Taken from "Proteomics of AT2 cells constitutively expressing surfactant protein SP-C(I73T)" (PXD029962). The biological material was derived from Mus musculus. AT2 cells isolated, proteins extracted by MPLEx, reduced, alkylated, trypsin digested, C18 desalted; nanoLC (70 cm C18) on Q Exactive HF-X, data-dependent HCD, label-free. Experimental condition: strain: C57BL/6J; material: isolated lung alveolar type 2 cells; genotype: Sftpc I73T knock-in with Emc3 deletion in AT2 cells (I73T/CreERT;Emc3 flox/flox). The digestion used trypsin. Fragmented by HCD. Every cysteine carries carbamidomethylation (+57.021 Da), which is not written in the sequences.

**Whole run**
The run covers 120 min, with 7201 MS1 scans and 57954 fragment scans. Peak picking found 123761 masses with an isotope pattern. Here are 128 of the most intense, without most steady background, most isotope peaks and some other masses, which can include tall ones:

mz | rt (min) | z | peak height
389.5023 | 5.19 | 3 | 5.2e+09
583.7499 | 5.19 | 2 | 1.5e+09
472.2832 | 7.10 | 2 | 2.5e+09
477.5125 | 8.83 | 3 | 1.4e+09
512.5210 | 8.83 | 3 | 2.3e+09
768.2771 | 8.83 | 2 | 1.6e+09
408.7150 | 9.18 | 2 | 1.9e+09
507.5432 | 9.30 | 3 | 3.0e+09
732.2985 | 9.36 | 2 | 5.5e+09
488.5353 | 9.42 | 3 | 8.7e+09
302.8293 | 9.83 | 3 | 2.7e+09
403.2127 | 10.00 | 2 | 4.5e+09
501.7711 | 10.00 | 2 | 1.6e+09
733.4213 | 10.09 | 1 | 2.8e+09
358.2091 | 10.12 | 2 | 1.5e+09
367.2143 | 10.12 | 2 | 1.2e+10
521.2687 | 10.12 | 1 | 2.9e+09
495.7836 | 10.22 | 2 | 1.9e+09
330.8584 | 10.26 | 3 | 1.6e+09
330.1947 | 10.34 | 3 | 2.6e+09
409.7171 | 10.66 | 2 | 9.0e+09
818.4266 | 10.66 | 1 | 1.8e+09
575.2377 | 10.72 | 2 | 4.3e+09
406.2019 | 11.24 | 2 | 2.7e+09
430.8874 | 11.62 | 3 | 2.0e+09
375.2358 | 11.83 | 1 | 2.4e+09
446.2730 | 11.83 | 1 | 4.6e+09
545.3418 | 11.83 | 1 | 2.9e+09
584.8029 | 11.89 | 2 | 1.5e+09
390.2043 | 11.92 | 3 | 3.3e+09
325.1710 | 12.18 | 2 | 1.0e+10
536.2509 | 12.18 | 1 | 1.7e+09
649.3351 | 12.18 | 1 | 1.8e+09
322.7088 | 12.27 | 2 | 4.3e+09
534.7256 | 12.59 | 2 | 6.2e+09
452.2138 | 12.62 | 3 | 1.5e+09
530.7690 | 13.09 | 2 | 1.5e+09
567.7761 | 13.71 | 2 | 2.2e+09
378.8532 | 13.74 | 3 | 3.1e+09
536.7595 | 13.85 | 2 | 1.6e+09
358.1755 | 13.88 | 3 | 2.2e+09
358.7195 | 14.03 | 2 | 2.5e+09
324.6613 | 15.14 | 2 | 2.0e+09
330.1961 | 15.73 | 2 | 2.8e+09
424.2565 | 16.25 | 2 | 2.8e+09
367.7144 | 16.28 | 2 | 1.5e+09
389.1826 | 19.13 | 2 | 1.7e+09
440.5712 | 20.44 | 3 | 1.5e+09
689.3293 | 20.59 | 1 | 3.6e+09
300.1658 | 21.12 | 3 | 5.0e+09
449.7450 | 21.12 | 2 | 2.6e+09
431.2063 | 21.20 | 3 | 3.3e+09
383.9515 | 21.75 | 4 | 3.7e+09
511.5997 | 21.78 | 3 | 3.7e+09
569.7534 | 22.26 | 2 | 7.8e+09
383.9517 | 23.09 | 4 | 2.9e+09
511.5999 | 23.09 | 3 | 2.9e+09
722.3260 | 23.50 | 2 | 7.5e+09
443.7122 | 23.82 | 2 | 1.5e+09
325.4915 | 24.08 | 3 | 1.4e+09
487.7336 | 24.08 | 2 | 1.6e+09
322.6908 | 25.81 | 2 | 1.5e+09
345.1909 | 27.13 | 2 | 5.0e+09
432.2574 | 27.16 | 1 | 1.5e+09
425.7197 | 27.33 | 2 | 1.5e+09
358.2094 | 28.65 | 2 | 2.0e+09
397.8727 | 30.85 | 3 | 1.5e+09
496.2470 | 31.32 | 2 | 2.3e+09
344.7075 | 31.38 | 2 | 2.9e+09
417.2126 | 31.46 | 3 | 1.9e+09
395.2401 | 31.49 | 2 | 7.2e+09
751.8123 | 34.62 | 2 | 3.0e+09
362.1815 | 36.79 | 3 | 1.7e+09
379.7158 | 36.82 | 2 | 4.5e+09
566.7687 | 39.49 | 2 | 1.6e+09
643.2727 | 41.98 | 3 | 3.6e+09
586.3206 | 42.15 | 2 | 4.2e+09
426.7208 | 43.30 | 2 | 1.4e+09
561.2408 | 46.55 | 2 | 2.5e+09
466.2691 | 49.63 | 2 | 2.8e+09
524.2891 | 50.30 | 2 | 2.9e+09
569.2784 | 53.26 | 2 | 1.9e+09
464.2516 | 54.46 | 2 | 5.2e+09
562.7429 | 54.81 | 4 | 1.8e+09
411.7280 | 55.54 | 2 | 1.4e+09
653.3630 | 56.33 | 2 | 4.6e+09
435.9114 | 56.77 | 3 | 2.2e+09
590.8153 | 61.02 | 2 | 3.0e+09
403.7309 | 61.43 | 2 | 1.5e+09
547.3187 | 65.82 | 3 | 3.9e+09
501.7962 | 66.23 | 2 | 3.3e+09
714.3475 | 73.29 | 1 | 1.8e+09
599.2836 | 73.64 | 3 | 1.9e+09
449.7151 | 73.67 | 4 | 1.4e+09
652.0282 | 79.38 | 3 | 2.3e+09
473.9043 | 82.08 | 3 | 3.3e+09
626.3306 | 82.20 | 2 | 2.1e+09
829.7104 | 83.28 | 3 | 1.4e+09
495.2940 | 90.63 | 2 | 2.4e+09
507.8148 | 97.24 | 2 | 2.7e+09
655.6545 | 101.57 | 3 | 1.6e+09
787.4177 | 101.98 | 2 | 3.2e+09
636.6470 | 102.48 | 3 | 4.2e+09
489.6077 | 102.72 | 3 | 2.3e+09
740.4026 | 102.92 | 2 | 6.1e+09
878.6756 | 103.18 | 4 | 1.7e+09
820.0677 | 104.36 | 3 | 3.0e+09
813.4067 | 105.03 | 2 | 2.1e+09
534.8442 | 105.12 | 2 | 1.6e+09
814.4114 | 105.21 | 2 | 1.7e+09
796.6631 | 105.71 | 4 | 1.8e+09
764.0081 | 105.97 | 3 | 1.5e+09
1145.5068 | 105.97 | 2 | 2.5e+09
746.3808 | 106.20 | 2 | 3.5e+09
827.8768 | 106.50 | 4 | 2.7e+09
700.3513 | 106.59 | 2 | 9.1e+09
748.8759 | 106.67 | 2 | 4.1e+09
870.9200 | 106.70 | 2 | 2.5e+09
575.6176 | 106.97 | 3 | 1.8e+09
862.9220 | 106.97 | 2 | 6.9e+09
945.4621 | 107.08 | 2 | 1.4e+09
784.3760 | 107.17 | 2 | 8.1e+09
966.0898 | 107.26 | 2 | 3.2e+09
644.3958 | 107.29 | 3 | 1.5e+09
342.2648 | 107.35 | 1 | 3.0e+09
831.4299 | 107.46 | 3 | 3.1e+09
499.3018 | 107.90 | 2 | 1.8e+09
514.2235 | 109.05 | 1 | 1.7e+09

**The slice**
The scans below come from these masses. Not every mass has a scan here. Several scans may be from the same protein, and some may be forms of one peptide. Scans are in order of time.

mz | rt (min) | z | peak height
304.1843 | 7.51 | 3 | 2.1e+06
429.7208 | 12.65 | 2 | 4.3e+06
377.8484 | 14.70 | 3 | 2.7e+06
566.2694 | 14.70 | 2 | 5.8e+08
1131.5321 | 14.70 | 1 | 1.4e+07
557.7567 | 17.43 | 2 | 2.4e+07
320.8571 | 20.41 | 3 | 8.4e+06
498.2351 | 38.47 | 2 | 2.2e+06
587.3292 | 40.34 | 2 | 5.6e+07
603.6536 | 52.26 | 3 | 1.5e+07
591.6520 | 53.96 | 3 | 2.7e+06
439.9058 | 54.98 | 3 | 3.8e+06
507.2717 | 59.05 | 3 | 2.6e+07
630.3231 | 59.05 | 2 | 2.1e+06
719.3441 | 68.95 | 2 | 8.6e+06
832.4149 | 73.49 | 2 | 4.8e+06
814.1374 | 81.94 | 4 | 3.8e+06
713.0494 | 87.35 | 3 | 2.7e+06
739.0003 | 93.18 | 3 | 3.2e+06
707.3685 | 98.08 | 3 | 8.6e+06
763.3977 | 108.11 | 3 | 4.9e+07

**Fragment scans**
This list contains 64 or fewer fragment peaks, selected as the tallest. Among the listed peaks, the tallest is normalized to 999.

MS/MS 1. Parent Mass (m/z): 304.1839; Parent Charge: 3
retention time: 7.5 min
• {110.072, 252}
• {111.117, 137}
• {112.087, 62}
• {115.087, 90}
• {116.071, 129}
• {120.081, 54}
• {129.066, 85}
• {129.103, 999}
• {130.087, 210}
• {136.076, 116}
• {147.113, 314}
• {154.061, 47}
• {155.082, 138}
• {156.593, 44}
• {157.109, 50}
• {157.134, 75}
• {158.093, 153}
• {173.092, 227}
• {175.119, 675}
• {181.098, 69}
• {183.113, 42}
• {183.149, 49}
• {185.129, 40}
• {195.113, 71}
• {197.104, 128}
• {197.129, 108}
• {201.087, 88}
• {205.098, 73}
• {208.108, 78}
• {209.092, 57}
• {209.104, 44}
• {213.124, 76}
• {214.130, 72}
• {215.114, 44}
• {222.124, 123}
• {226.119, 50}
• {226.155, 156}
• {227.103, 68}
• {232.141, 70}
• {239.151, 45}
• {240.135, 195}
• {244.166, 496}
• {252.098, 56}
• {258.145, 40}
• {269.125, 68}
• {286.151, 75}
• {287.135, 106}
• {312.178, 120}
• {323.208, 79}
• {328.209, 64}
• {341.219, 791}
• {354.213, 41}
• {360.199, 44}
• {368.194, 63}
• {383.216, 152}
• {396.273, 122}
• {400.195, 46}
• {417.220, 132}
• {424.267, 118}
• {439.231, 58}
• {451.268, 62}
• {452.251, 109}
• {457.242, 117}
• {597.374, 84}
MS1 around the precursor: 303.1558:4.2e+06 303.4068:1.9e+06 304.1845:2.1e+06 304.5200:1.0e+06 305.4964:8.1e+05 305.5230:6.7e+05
Ion assignments: 129.10 [y1-H2O], 130.09 [y1-NH3], 147.11 [y1], 157.13 [a2], 185.13 [b2], 213.12 [b4-NH3^2], 226.16 [y2-H2O], 244.17 [y2], 323.21 [y3-H2O], 341.22 [y3], 354.21 [KQP internal], 451.27 [y4-H2O], 452.25 [y4-NH3], 457.24 [AEKQ internal], 597.37 [y5]
Best hit: IAEKQPPK
Assignment confidence: secure
From: Aldehyde oxidase 1 (Aox1, O54754)

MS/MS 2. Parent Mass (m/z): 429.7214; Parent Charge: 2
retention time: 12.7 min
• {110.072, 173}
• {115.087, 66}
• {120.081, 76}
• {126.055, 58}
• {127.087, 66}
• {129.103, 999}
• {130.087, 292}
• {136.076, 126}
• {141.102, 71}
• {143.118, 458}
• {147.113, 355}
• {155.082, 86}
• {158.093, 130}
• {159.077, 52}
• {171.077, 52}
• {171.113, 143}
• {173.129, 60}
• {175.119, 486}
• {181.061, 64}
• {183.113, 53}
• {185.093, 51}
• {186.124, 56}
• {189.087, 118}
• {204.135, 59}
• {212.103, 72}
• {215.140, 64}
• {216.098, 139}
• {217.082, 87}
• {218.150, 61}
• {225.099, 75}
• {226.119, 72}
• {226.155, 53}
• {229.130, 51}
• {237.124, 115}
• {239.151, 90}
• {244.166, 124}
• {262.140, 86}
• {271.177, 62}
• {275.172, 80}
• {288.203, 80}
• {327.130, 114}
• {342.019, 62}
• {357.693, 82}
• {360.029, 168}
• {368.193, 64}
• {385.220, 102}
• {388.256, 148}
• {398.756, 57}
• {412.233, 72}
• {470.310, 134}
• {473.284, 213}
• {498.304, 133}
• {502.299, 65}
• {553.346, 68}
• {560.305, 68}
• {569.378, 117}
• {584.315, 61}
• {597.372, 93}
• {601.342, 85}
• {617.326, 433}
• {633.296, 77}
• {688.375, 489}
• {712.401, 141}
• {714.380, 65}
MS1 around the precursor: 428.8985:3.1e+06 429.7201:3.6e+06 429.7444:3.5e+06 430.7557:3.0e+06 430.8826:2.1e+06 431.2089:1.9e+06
Ion assignments: 129.10 [y1-H2O], 130.09 [y1-NH3], 147.11 [y1], 218.15 [y2], 275.17 [y3], 357.69 [y8^2], 388.26 [y4], 560.31 [y6], 617.33 [y7], 714.38 [y8]
Best hit: GSPGGDLGAK
Assignment confidence: secure
From: Glycylpeptide N-tetradecanoyltransferase 2 (Nmt2, O70311)

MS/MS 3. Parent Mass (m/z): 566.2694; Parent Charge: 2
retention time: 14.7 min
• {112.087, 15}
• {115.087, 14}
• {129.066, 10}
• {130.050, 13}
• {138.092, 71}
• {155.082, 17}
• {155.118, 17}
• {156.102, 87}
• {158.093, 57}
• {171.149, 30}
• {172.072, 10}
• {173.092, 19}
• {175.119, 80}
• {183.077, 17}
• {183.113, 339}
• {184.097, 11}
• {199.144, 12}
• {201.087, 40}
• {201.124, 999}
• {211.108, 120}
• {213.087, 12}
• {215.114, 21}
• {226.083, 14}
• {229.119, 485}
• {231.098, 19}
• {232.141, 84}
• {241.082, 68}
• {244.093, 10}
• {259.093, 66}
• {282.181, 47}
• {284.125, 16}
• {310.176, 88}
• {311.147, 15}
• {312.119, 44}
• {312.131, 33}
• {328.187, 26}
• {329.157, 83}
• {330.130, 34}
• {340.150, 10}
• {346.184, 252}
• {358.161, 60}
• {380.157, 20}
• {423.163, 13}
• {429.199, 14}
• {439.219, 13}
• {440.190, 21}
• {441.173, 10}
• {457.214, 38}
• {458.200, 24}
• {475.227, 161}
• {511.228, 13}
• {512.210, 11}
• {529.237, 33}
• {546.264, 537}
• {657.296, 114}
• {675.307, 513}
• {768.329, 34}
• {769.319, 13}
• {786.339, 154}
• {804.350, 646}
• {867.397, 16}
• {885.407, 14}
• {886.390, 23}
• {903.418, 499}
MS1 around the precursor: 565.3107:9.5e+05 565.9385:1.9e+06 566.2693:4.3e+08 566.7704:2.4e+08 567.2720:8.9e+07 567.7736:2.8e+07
Ion assignments: 112.09 [Imm-R-NH3], 158.09 [y1-NH3], 171.15 [VV-CO internal], 172.07 [NG internal], 173.09 [EA-CO internal], 175.12 [y1], 183.08 [EA-H2O internal], 199.14 [VV internal], 201.09 [EA internal], 201.12 [a2], 211.11 [b2-H2O], 215.11 [y2-NH3], 226.08 [EN-H2O internal], 229.12 [b2], 231.10 [EE-CO internal], 232.14 [y2], 241.08 [EE-H2O internal], 244.09 [EN internal], 259.09 [EE internal], 310.18 [b3-H2O], 312.12 [EEA-H2O internal], 328.19 [b3], 329.16 [y3-NH3], 330.13 [EEA internal], 340.15 [VEE-H2O internal], 346.18 [y3], 358.16 [VEE internal], 429.20 [VEEA internal], 439.22 [b4-H2O], 457.21 [y4-H2O], 458.20 [y4-NH3], 475.23 [y4], 529.24 [y5-NH3], 546.26 [y5], 675.31 [y6], 804.35 [y7], 885.41 [y8-H2O], 886.39 [y8-NH3], 903.42 [y8]
Best hit: EVVEEAENGR
Assignment confidence: secure
From: Prothymosin alpha (Ptma, P26350)

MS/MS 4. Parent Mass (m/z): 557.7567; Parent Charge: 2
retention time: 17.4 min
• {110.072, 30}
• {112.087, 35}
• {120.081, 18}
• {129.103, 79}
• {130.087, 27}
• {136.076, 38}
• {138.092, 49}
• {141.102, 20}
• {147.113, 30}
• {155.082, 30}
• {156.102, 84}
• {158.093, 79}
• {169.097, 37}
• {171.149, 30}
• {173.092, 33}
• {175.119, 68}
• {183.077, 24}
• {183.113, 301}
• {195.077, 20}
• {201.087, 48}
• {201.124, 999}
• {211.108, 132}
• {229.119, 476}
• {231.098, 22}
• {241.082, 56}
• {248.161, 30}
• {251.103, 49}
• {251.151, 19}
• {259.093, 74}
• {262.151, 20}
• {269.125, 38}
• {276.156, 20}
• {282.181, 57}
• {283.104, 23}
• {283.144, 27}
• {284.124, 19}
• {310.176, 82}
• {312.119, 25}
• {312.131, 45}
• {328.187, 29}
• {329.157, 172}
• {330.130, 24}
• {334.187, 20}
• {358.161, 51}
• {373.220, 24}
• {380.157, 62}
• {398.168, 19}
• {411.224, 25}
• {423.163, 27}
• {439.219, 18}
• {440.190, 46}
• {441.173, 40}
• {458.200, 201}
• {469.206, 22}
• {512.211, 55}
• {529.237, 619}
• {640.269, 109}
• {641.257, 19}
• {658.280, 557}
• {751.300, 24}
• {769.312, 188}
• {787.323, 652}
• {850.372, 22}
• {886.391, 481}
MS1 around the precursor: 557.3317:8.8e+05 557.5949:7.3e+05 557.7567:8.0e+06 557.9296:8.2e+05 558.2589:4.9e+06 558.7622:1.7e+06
Relative to scan 3, the neutral mass is about 17.03 Da lighter. Recurring here: that scan's b2, b3 and y1. Shifted by that mass: scan 3's y3 to 329.16, y4 to 458.20, y5 to 529.24, y6 to 658.28, y7 to 787.32.
Ion assignments: 112.09 [Imm-R-NH3], 158.09 [y1-NH3], 173.09 [EA-CO internal], 175.12 [y1], 183.08 [EA-H2O internal], 201.09 [EA internal], 201.12 [a2], 211.11 [b2-H2O], 229.12 [b2], 231.10 [EE-CO internal], 241.08 [EE-H2O internal], 259.09 [EE internal], 310.18 [b3-H2O], 312.12 [EEA-H2O internal], 312.13 [y3-NH3], 328.19 [b3], 329.16 [y3], 330.13 [EEA internal], 358.16 [VEE internal], 439.22 [b4-H2O], 440.19 [y4-H2O], 441.17 [y4-NH3], 458.20 [y4], 512.21 [y5-NH3], 529.24 [y5], 640.27 [y6-H2O], 641.26 [y6-NH3], 658.28 [y6], 769.31 [y7-H2O], 787.32 [y7], 886.39 [y8]
Best hit: EVVEEAEN[Ammonia-loss]GR
Assignment confidence: favoured
From: Prothymosin alpha (Ptma, P26350), if the peptide is right

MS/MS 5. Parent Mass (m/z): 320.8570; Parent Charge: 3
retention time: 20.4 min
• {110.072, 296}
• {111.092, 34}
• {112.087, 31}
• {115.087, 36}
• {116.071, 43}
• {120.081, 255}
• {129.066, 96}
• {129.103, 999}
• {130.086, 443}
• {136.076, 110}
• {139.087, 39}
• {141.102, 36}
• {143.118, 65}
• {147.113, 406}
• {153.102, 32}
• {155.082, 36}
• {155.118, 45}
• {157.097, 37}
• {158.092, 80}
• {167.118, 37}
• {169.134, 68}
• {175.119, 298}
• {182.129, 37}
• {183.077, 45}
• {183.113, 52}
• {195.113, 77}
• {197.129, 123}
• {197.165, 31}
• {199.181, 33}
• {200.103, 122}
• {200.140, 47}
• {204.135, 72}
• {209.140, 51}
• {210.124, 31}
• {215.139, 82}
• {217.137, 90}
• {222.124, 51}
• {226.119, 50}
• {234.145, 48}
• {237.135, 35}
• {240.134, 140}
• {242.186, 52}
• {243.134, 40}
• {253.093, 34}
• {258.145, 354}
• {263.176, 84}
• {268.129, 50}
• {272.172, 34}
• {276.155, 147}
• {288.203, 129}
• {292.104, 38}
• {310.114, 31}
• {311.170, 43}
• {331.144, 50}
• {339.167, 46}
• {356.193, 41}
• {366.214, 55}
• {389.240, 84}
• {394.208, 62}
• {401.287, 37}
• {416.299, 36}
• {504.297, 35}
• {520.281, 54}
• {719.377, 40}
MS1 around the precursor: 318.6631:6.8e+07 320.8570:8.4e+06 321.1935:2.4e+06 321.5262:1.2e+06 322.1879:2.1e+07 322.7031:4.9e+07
Ion assignments: 129.10 [y1-H2O], 130.09 [y1-NH3], 147.11 [y1], 242.19 [b2], 258.15 [y2-H2O], 276.16 [y2], 331.14 [AQM internal], 389.24 [y3], 520.28 [y4], 719.38 [y6]
Best hit: LKAQMIEK
Assignment confidence: secure
From: Spectrin alpha chain, non-erythrocytic 1 (Sptan1, P16546)

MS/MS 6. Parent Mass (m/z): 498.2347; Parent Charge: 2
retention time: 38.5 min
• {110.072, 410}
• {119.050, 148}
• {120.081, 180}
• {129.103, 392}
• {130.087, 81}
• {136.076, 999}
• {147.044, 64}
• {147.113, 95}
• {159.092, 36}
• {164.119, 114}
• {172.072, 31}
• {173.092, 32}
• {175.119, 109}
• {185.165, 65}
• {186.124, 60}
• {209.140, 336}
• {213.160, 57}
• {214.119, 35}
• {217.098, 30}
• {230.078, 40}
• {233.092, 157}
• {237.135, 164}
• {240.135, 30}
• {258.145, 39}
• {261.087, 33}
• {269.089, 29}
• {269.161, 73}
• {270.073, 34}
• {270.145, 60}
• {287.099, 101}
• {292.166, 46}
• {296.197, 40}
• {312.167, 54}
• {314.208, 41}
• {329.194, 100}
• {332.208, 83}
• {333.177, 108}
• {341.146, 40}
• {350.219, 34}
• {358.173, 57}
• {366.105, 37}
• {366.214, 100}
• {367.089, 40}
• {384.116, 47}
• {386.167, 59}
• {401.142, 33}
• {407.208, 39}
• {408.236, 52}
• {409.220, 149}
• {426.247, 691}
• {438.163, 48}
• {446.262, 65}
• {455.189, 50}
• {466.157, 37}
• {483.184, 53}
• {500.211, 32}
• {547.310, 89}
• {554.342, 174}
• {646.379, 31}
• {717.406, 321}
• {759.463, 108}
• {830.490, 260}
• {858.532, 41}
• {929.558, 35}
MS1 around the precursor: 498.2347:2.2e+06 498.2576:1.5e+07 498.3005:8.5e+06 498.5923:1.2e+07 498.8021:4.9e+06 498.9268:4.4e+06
Ion assignments: 120.08 [Imm-F], 129.10 [y1-H2O], 130.09 [y1-NH3], 147.11 [y1], 159.09 [Imm-W]
Best hit: FNAENSWK
Assignment confidence: uncertain
From: Aldehyde oxidase 1 (Aox1, O54754), if the peptide is right
Likely also present: HVLVTLGEK [z=2] - 237.14 [b2], 333.18 [y3], 350.22 [b3], 446.26 [y4], 547.31 [y5], 646.38 [y6], 759.46 [y7], 858.53 [y8]

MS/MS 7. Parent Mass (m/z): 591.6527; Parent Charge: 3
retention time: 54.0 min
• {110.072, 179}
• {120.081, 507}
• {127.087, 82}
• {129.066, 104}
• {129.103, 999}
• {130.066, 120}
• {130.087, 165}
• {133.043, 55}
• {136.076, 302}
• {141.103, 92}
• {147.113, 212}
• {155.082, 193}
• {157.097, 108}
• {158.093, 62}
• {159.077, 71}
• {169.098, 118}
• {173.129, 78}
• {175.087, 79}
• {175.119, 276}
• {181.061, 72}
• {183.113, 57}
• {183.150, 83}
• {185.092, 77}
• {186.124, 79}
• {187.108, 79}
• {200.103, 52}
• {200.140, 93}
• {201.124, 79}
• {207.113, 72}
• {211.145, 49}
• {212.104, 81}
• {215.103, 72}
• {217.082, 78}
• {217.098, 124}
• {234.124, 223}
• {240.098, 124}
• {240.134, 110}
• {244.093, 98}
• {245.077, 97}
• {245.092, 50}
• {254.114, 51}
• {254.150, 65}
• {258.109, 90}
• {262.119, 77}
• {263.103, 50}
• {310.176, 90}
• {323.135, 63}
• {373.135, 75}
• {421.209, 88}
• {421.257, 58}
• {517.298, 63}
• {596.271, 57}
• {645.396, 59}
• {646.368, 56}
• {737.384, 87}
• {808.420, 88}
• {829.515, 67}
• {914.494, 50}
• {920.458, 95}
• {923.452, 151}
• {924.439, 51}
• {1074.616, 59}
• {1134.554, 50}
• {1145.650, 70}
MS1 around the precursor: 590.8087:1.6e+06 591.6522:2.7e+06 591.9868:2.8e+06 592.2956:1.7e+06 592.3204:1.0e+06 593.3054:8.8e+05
Ion assignments: 129.10 [a2], 130.09 [y1-NH3], 147.11 [y1], 157.10 [b2], 373.14 [DEQ internal], 517.30 [y4], 645.40 [y5], 829.52 [y7], 1074.62 [y10], 1145.65 [y11]
Best hit: GVVDEQASSAALKEQLK
Assignment confidence: probable
From: Protein phosphatase 1 regulatory subunit 21 (Ppp1r21, Q3TDD9)

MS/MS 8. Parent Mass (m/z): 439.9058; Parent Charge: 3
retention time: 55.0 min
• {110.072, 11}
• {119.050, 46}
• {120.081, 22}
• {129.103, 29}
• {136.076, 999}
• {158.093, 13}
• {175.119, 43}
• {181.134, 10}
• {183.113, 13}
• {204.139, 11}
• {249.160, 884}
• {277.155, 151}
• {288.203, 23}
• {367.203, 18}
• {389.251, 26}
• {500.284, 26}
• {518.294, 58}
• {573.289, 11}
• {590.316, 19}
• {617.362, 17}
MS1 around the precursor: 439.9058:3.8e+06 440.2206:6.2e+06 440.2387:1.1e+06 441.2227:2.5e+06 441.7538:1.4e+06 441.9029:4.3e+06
Ion assignments: 158.09 [y1-NH3], 175.12 [y1], 288.20 [y2], 389.25 [y3], 500.28 [y4-H2O], 518.29 [y4], 573.29 [b5], 617.36 [y5]
Best hit: KSLEDQVETLR
Assignment confidence: probable
From: Glucosidase 2 subunit beta (Prkcsh, O08795)

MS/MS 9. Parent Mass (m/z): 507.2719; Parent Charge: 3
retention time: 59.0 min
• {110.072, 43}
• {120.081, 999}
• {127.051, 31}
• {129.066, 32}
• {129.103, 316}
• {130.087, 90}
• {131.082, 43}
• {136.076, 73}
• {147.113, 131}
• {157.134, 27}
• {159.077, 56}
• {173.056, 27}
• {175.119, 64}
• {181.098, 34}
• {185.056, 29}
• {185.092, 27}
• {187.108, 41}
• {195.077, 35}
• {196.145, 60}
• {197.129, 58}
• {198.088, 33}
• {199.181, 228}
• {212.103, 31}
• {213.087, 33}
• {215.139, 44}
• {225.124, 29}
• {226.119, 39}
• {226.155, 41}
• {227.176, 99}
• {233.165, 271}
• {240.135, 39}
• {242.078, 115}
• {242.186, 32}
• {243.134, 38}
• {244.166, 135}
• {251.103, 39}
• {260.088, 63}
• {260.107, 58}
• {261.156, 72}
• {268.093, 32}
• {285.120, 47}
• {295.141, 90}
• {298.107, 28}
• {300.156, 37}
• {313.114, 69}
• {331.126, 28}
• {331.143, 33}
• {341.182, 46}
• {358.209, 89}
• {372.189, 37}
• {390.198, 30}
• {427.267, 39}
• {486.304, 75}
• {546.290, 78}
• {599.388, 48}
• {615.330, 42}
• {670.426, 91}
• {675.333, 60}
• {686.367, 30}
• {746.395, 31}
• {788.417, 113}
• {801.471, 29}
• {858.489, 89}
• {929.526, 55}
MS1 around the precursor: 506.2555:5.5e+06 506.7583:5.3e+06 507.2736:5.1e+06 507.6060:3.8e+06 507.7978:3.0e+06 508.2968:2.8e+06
Ion assignments: 120.08 [Imm-F], 129.07 [AG internal], 129.10 [y1-H2O], 130.09 [y1-NH3], 131.08 [SA-CO internal], 147.11 [y1], 159.08 [SA internal], 173.06 [GD internal], 212.10 [NP internal], 226.16 [y2-H2O], 233.17 [a2], 242.08 [GDS-H2O internal], 242.19 [IK internal], 244.17 [y2], 260.09 [GDS internal], 260.11 [AGM internal], 331.13 [GDSA internal], 331.14 [AAGM internal], 341.18 [y3-NH3], 358.21 [y3], 427.27 [AIKN internal], 486.30 [y4], 599.39 [y5], 670.43 [y6], 801.47 [y7], 858.49 [y8], 929.53 [y9]
Best hit: FLGDSAAGMAIKNPK
Assignment confidence: secure
From: Hypoxia up-regulated protein 1 (Hyou1, Q9JKR6)

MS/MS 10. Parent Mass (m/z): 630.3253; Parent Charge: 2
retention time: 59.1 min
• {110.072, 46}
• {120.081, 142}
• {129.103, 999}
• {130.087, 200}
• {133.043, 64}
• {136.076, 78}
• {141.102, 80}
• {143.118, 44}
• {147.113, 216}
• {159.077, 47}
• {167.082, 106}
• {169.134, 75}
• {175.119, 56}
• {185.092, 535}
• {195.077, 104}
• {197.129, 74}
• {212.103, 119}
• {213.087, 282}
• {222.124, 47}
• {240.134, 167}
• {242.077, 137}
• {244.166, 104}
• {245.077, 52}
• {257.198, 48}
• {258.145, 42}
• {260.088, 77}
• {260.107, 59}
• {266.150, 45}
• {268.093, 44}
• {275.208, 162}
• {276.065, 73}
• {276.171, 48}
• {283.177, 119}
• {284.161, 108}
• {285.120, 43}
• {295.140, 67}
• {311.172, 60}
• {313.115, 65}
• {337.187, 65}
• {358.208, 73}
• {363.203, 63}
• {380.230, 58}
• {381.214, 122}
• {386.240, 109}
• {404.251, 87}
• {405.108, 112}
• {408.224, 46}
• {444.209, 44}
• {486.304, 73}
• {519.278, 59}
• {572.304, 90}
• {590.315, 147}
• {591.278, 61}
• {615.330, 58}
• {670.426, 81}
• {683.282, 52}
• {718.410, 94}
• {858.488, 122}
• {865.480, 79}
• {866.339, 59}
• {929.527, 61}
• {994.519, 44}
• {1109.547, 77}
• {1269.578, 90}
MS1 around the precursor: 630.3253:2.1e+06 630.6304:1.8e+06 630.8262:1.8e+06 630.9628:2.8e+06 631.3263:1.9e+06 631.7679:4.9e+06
Compared with scan 9, the neutral mass is about 260.16 Da lighter. The two peak together, so the shorter may have broken off the longer in the ion source. The peaks in common include scan 9's y1, y2, y3, y4, y6, y8 and y9.
Ion assignments: 129.10 [y1-H2O], 130.09 [y1-NH3], 147.11 [y1], 242.08 [b3-H2O], 244.17 [y2], 260.09 [b3], 313.12 [b4-H2O], 358.21 [y3], 486.30 [y4], 670.43 [y6], 858.49 [y8], 929.53 [y9]
Best hit: GDSAAGMAIKNPK
Assignment confidence: secure
From: Hypoxia up-regulated protein 1 (Hyou1, Q9JKR6)

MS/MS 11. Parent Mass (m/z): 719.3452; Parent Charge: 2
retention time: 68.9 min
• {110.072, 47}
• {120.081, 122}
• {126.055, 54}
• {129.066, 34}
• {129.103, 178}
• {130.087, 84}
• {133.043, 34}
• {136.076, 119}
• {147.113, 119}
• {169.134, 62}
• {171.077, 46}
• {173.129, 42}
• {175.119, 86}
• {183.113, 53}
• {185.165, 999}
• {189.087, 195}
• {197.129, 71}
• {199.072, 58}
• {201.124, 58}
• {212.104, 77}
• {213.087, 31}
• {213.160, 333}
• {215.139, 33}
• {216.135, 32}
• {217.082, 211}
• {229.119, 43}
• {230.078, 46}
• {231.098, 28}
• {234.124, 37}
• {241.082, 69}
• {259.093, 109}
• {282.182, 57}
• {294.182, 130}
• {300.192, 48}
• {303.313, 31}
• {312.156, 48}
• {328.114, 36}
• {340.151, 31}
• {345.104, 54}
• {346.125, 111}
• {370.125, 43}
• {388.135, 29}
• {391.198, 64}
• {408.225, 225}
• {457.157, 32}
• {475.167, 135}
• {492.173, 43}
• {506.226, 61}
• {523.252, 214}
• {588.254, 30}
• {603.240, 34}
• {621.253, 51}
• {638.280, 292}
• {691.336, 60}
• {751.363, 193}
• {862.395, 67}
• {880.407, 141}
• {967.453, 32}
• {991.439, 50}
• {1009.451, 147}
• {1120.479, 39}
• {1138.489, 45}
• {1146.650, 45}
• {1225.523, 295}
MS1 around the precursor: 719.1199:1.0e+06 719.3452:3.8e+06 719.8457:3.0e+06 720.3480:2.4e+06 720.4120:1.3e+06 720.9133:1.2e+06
Ion assignments: 120.08 [Imm-F], 129.10 [y1-H2O], 130.09 [y1-NH3], 147.11 [y1], 173.13 [LS-CO internal], 183.11 [LS-H2O internal], 185.17 [a2], 189.09 [SE-CO internal], 199.07 [SE-H2O internal], 201.12 [LS internal], 213.16 [b2], 217.08 [SE internal], 229.12 [ID internal], 230.08 [DN internal], 231.10 [EE-CO internal], 241.08 [EE-H2O internal], 259.09 [EE internal], 282.18 [b3-H2O], 294.18 [y2], 300.19 [b3], 328.11 [SEE-H2O internal], 345.10 [DDN internal], 346.13 [SEE internal], 370.13 [EEE-H2O internal], 388.14 [EEE internal], 391.20 [y3-NH3], 408.23 [y3], 475.17 [SEEE internal], 492.17 [DDNF internal], 506.23 [y4-NH3], 523.25 [y4], 621.25 [y5-NH3], 638.28 [y5], 751.36 [y6], 862.40 [y7-H2O], 880.41 [y7], 991.44 [y8-H2O], 1009.45 [y8], 1120.48 [y9-H2O], 1138.49 [y9], 1225.52 [y10]
Best hit: VLSEEEIDDNFK
Assignment confidence: secure
From: Calpain-1 catalytic subunit (Capn1, O35350)

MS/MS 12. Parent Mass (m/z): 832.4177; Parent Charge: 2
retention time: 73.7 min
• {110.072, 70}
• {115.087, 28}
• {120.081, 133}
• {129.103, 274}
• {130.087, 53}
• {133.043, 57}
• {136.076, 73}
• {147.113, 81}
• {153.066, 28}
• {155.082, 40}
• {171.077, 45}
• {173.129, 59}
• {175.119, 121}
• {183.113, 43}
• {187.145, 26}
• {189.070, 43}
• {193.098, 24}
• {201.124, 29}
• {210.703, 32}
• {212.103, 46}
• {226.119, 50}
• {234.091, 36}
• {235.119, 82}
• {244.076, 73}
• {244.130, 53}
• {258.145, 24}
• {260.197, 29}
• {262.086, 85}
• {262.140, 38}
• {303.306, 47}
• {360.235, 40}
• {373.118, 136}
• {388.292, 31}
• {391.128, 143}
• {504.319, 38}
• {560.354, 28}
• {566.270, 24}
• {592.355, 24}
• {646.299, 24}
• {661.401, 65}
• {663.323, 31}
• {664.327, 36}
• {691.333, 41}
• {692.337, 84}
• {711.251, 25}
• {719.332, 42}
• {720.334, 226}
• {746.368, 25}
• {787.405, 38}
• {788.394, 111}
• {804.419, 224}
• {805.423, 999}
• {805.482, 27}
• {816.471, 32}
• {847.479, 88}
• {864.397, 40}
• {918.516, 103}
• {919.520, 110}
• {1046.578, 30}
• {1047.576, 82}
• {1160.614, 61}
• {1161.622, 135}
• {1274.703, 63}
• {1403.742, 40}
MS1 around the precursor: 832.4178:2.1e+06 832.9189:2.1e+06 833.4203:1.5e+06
Ion assignments: 133.04 [a1], 175.12 [y1], 234.09 [a2], 244.08 [b2-H2O], 258.15 [SLG internal], 262.09 [b2], 360.24 [y3], 373.12 [b3-H2O], 391.13 [b3], 560.35 [y5], 661.40 [y6], 847.48 [y7], 918.52 [y8], 919.52 [y8 iso1], 1046.58 [y9], 1160.61 [y10]
Best hit: CTELNQAWTSLGKR
Assignment confidence: secure
From: Spectrin alpha chain, non-erythrocytic 1 (Sptan1, P16546)

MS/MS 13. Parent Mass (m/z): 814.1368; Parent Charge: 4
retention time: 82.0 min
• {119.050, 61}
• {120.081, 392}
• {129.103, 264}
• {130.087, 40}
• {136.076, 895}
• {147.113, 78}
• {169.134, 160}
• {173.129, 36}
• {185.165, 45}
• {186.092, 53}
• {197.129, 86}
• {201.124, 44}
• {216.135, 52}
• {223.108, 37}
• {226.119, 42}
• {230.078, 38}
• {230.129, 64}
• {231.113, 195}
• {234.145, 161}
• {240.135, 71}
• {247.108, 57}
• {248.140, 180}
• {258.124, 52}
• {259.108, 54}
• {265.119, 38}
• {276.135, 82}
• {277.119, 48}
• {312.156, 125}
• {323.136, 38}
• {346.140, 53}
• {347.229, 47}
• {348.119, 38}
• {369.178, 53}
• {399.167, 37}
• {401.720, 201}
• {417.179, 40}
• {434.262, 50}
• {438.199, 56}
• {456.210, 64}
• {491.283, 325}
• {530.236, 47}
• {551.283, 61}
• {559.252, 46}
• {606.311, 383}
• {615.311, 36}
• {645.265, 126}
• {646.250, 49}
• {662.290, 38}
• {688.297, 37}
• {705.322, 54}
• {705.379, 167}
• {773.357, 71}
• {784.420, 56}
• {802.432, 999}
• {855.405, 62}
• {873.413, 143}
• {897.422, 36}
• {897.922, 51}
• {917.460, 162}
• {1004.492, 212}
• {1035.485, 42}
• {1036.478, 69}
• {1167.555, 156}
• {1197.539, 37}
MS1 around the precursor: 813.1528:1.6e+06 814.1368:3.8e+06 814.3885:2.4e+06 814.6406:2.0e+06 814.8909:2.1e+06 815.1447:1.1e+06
Ion assignments: 120.08 [Imm-F], 129.10 [y1-H2O], 130.09 [y1-NH3], 136.08 [Imm-Y], 147.11 [y1], 169.13 [PV-CO internal], 173.13 [TV-CO internal], 197.13 [PV internal], 201.12 [TV internal], 216.14 [y2-H2O], 230.08 [ND internal], 234.15 [y2], 247.11 [YT-H2O internal], 248.14 [a2], 258.12 [b2-H2O], 259.11 [b2-NH3], 265.12 [YT internal], 276.14 [b2], 277.12 [FE internal], 312.16 [DPV internal], 346.14 [b3-NH3], 347.23 [y3], 369.18 [PVDG internal], 401.72 [y8^2], 417.18 [b4-NH3], 434.26 [y4], 456.21 [PVDGS internal], 491.28 [y5], 530.24 [b5-H2O], 606.31 [y6], 645.27 [b6-H2O], 646.25 [b6-NH3], 705.38 [y7], 773.36 [b7-H2O], 784.42 [y8-H2O], 802.43 [y8], 873.41 [b8-NH3], 897.42 [b16-NH3^2], 897.92 [b16-NH3^2 iso1], 917.46 [y9], 1004.49 [y10], 1035.49 [b9-H2O], 1036.48 [b28^3], 1167.56 [y11]
Best hit: QFSANDKVYTVEKADNFEYSDPVDGSISK
Assignment confidence: probable
From: Phosphoglucomutase-1 (Pgm1, Q9D0F9)

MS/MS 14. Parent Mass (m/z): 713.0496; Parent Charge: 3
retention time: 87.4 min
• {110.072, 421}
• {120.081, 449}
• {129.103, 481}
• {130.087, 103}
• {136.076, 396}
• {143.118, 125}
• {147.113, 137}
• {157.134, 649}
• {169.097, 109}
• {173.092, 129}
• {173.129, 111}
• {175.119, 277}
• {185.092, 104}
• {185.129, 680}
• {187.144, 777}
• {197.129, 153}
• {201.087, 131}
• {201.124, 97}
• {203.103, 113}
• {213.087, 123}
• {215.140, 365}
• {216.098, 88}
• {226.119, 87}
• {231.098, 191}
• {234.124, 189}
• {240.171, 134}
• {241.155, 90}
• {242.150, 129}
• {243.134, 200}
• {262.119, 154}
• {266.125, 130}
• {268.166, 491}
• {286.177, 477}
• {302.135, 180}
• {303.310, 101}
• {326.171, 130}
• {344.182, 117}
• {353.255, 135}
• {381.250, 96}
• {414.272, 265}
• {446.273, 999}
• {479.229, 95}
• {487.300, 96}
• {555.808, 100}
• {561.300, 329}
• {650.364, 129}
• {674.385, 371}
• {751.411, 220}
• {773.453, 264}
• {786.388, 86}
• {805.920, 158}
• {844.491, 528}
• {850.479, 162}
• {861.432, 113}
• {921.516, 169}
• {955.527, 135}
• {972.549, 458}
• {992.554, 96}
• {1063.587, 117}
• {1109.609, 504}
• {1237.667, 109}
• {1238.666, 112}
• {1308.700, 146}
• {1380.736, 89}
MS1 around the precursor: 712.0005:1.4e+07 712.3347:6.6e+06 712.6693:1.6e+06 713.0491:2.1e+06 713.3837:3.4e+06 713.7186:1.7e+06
Ion assignments: 110.07 [Imm-H], 157.13 [a2], 173.09 [AT internal], 175.12 [y1], 185.13 [b2], 187.14 [TL-CO internal], 197.13 [TL-H2O internal], 201.09 [EA internal], 203.10 [ET-CO internal], 213.09 [ET-H2O internal], 215.14 [TL internal], 231.10 [ET internal], 243.13 [LE internal], 266.13 [QH internal], 268.17 [b3-H2O], 286.18 [b3], 302.14 [TEA internal], 326.17 [TLE-H2O internal], 344.18 [TLE internal], 381.25 [b4-H2O], 446.27 [y4], 561.30 [y5], 674.39 [y6], 773.45 [y7], 844.49 [y8], 861.43 [y16-NH3^2], 955.53 [y9-NH3], 972.55 [y9], 1109.61 [y10], 1237.67 [y11], 1238.67 [y11 iso1], 1308.70 [y12]
Best hit: LATLETEAAQHQAVIDGLTR
Assignment confidence: secure
From: Protein phosphatase 1 regulatory subunit 21 (Ppp1r21, Q3TDD9)

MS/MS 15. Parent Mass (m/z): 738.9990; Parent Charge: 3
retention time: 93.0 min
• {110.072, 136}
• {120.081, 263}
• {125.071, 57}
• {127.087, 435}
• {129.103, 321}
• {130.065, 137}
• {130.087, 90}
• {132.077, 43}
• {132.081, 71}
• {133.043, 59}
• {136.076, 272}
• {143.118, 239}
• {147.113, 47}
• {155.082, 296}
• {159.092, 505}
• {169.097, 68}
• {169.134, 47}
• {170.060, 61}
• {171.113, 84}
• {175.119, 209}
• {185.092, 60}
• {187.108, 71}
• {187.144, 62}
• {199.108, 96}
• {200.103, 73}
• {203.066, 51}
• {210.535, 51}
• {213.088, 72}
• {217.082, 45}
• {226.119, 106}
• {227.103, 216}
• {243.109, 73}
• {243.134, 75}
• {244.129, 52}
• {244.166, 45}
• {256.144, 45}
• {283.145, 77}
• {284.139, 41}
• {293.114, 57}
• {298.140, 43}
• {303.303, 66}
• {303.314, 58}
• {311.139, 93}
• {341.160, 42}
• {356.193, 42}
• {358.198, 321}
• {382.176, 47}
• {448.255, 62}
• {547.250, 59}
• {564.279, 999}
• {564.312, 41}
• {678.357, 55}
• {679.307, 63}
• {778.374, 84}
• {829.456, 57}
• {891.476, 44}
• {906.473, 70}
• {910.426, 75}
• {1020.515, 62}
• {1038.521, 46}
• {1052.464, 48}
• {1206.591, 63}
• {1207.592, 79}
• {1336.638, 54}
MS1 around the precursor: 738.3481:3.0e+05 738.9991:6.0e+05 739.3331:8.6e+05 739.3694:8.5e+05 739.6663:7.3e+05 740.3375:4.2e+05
Ion assignments: 127.09 [a2], 136.08 [Imm-Y], 155.08 [b2], 159.09 [Imm-W], 175.12 [y1], 185.09 [DP-CO internal], 203.07 [SD internal], 213.09 [DP internal], 256.14 [PW-CO internal], 284.14 [PW internal], 293.11 [YE internal], 341.16 [b3], 547.25 [y4-NH3], 564.28 [y4], 679.31 [y5], 778.37 [y6], 906.47 [y7], 1020.52 [y8], 1206.59 [y9], 1207.59 [y9 iso1]
Best hit: GPWSDSSYEWNKVDPYER
Assignment confidence: secure
From: Calpain-1 catalytic subunit (Capn1, O35350)

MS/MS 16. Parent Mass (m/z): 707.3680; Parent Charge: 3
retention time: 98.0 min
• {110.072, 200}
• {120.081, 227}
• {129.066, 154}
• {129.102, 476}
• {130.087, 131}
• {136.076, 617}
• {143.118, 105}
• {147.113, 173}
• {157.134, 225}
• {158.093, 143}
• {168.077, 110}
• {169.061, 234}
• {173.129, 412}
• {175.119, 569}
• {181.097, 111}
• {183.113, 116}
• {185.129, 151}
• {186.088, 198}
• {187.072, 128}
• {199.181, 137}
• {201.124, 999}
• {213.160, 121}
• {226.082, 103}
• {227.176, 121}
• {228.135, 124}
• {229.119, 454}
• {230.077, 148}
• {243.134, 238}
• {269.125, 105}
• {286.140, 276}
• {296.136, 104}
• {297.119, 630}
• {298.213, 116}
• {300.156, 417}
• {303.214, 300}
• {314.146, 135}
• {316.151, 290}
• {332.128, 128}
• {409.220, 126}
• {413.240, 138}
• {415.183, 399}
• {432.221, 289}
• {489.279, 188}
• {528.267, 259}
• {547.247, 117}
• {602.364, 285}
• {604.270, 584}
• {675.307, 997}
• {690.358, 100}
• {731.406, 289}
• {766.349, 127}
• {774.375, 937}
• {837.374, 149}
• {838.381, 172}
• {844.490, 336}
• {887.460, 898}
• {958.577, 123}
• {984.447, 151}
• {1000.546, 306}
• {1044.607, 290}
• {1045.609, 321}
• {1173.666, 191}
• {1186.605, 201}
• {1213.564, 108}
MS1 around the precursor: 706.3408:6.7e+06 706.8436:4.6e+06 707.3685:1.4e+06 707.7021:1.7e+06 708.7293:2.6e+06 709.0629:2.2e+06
Ion assignments: 136.08 [Imm-Y], 158.09 [a2], 168.08 [b2-H2O], 169.06 [b2-NH3], 175.12 [y1], 186.09 [b2], 296.14 [b3-H2O], 297.12 [b3-NH3], 300.16 [ELG internal], 303.21 [y2], 314.15 [b3], 409.22 [b4-H2O], 413.24 [LELG internal], 489.28 [y4], 602.36 [y5], 731.41 [y6], 766.35 [b7-H2O], 844.49 [y7], 1044.61 [y9], 1045.61 [y9 iso1]
Best hit: QGQIDNQYQSLLELGEKR isolated at M+1
Assignment confidence: probable
From: a variant or close relative of Spectrin alpha chain, non-erythrocytic 1 (Sptan1, P16546)

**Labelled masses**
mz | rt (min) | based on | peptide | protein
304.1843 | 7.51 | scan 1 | IAEKQPPK | Aox1
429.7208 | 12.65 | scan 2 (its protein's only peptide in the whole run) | GSPGGDLGAK | Nmt2 (rests on one peptide)
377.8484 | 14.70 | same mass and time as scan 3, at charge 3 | EVVEEAENGR | Ptma
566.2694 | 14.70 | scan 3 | EVVEEAENGR | Ptma
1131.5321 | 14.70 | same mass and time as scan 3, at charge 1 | EVVEEAENGR | Ptma
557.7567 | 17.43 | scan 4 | EVVEEAEN[Ammonia-loss]GR (uncertain) | Ptma, if the peptide is right
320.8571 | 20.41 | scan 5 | LKAQMIEK | Sptan1
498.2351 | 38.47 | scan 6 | FNAENSWK (uncertain) | Aox1, if the peptide is right
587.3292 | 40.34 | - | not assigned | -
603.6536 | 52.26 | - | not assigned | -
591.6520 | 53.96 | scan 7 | GVVDEQASSAALKEQLK | Ppp1r21
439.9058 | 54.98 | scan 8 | KSLEDQVETLR | Prkcsh
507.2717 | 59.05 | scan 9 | FLGDSAAGMAIKNPK | Hyou1
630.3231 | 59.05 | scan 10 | GDSAAGMAIKNPK | Hyou1
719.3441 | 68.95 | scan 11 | VLSEEEIDDNFK | Capn1
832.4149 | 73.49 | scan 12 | CTELNQAWTSLGKR | Sptan1
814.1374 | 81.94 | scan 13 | QFSANDKVYTVEKADNFEYSDPVDGSISK | Pgm1
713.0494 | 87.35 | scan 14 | LATLETEAAQHQAVIDGLTR | Ppp1r21
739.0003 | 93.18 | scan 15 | GPWSDSSYEWNKVDPYER | Capn1
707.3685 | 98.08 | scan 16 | QGQIDNQYQSLLELGEKR isolated at M+1 | a variant or close relative of Sptan1
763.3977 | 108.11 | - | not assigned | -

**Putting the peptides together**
- Scans 5, 12 and 16: 3 peptides of Spectrin alpha chain, non-erythrocytic 1 (Sptan1, P16546) or of its close relatives.
- Scans 7 and 14: 2 peptides of Protein phosphatase 1 regulatory subunit 21 (Ppp1r21, Q3TDD9). These scans cover residues 30-46 and 144-163 of its 780 residues.
- Scans 9 and 10: 2 peptides of Hypoxia up-regulated protein 1 (Hyou1, Q9JKR6). These scans cover residues 80-94 of its 999 residues.
- Scans 11 and 15: 2 peptides of Calpain-1 catalytic subunit (Capn1, O35350). These scans cover residues 305-322 and 536-547 of its 713 residues.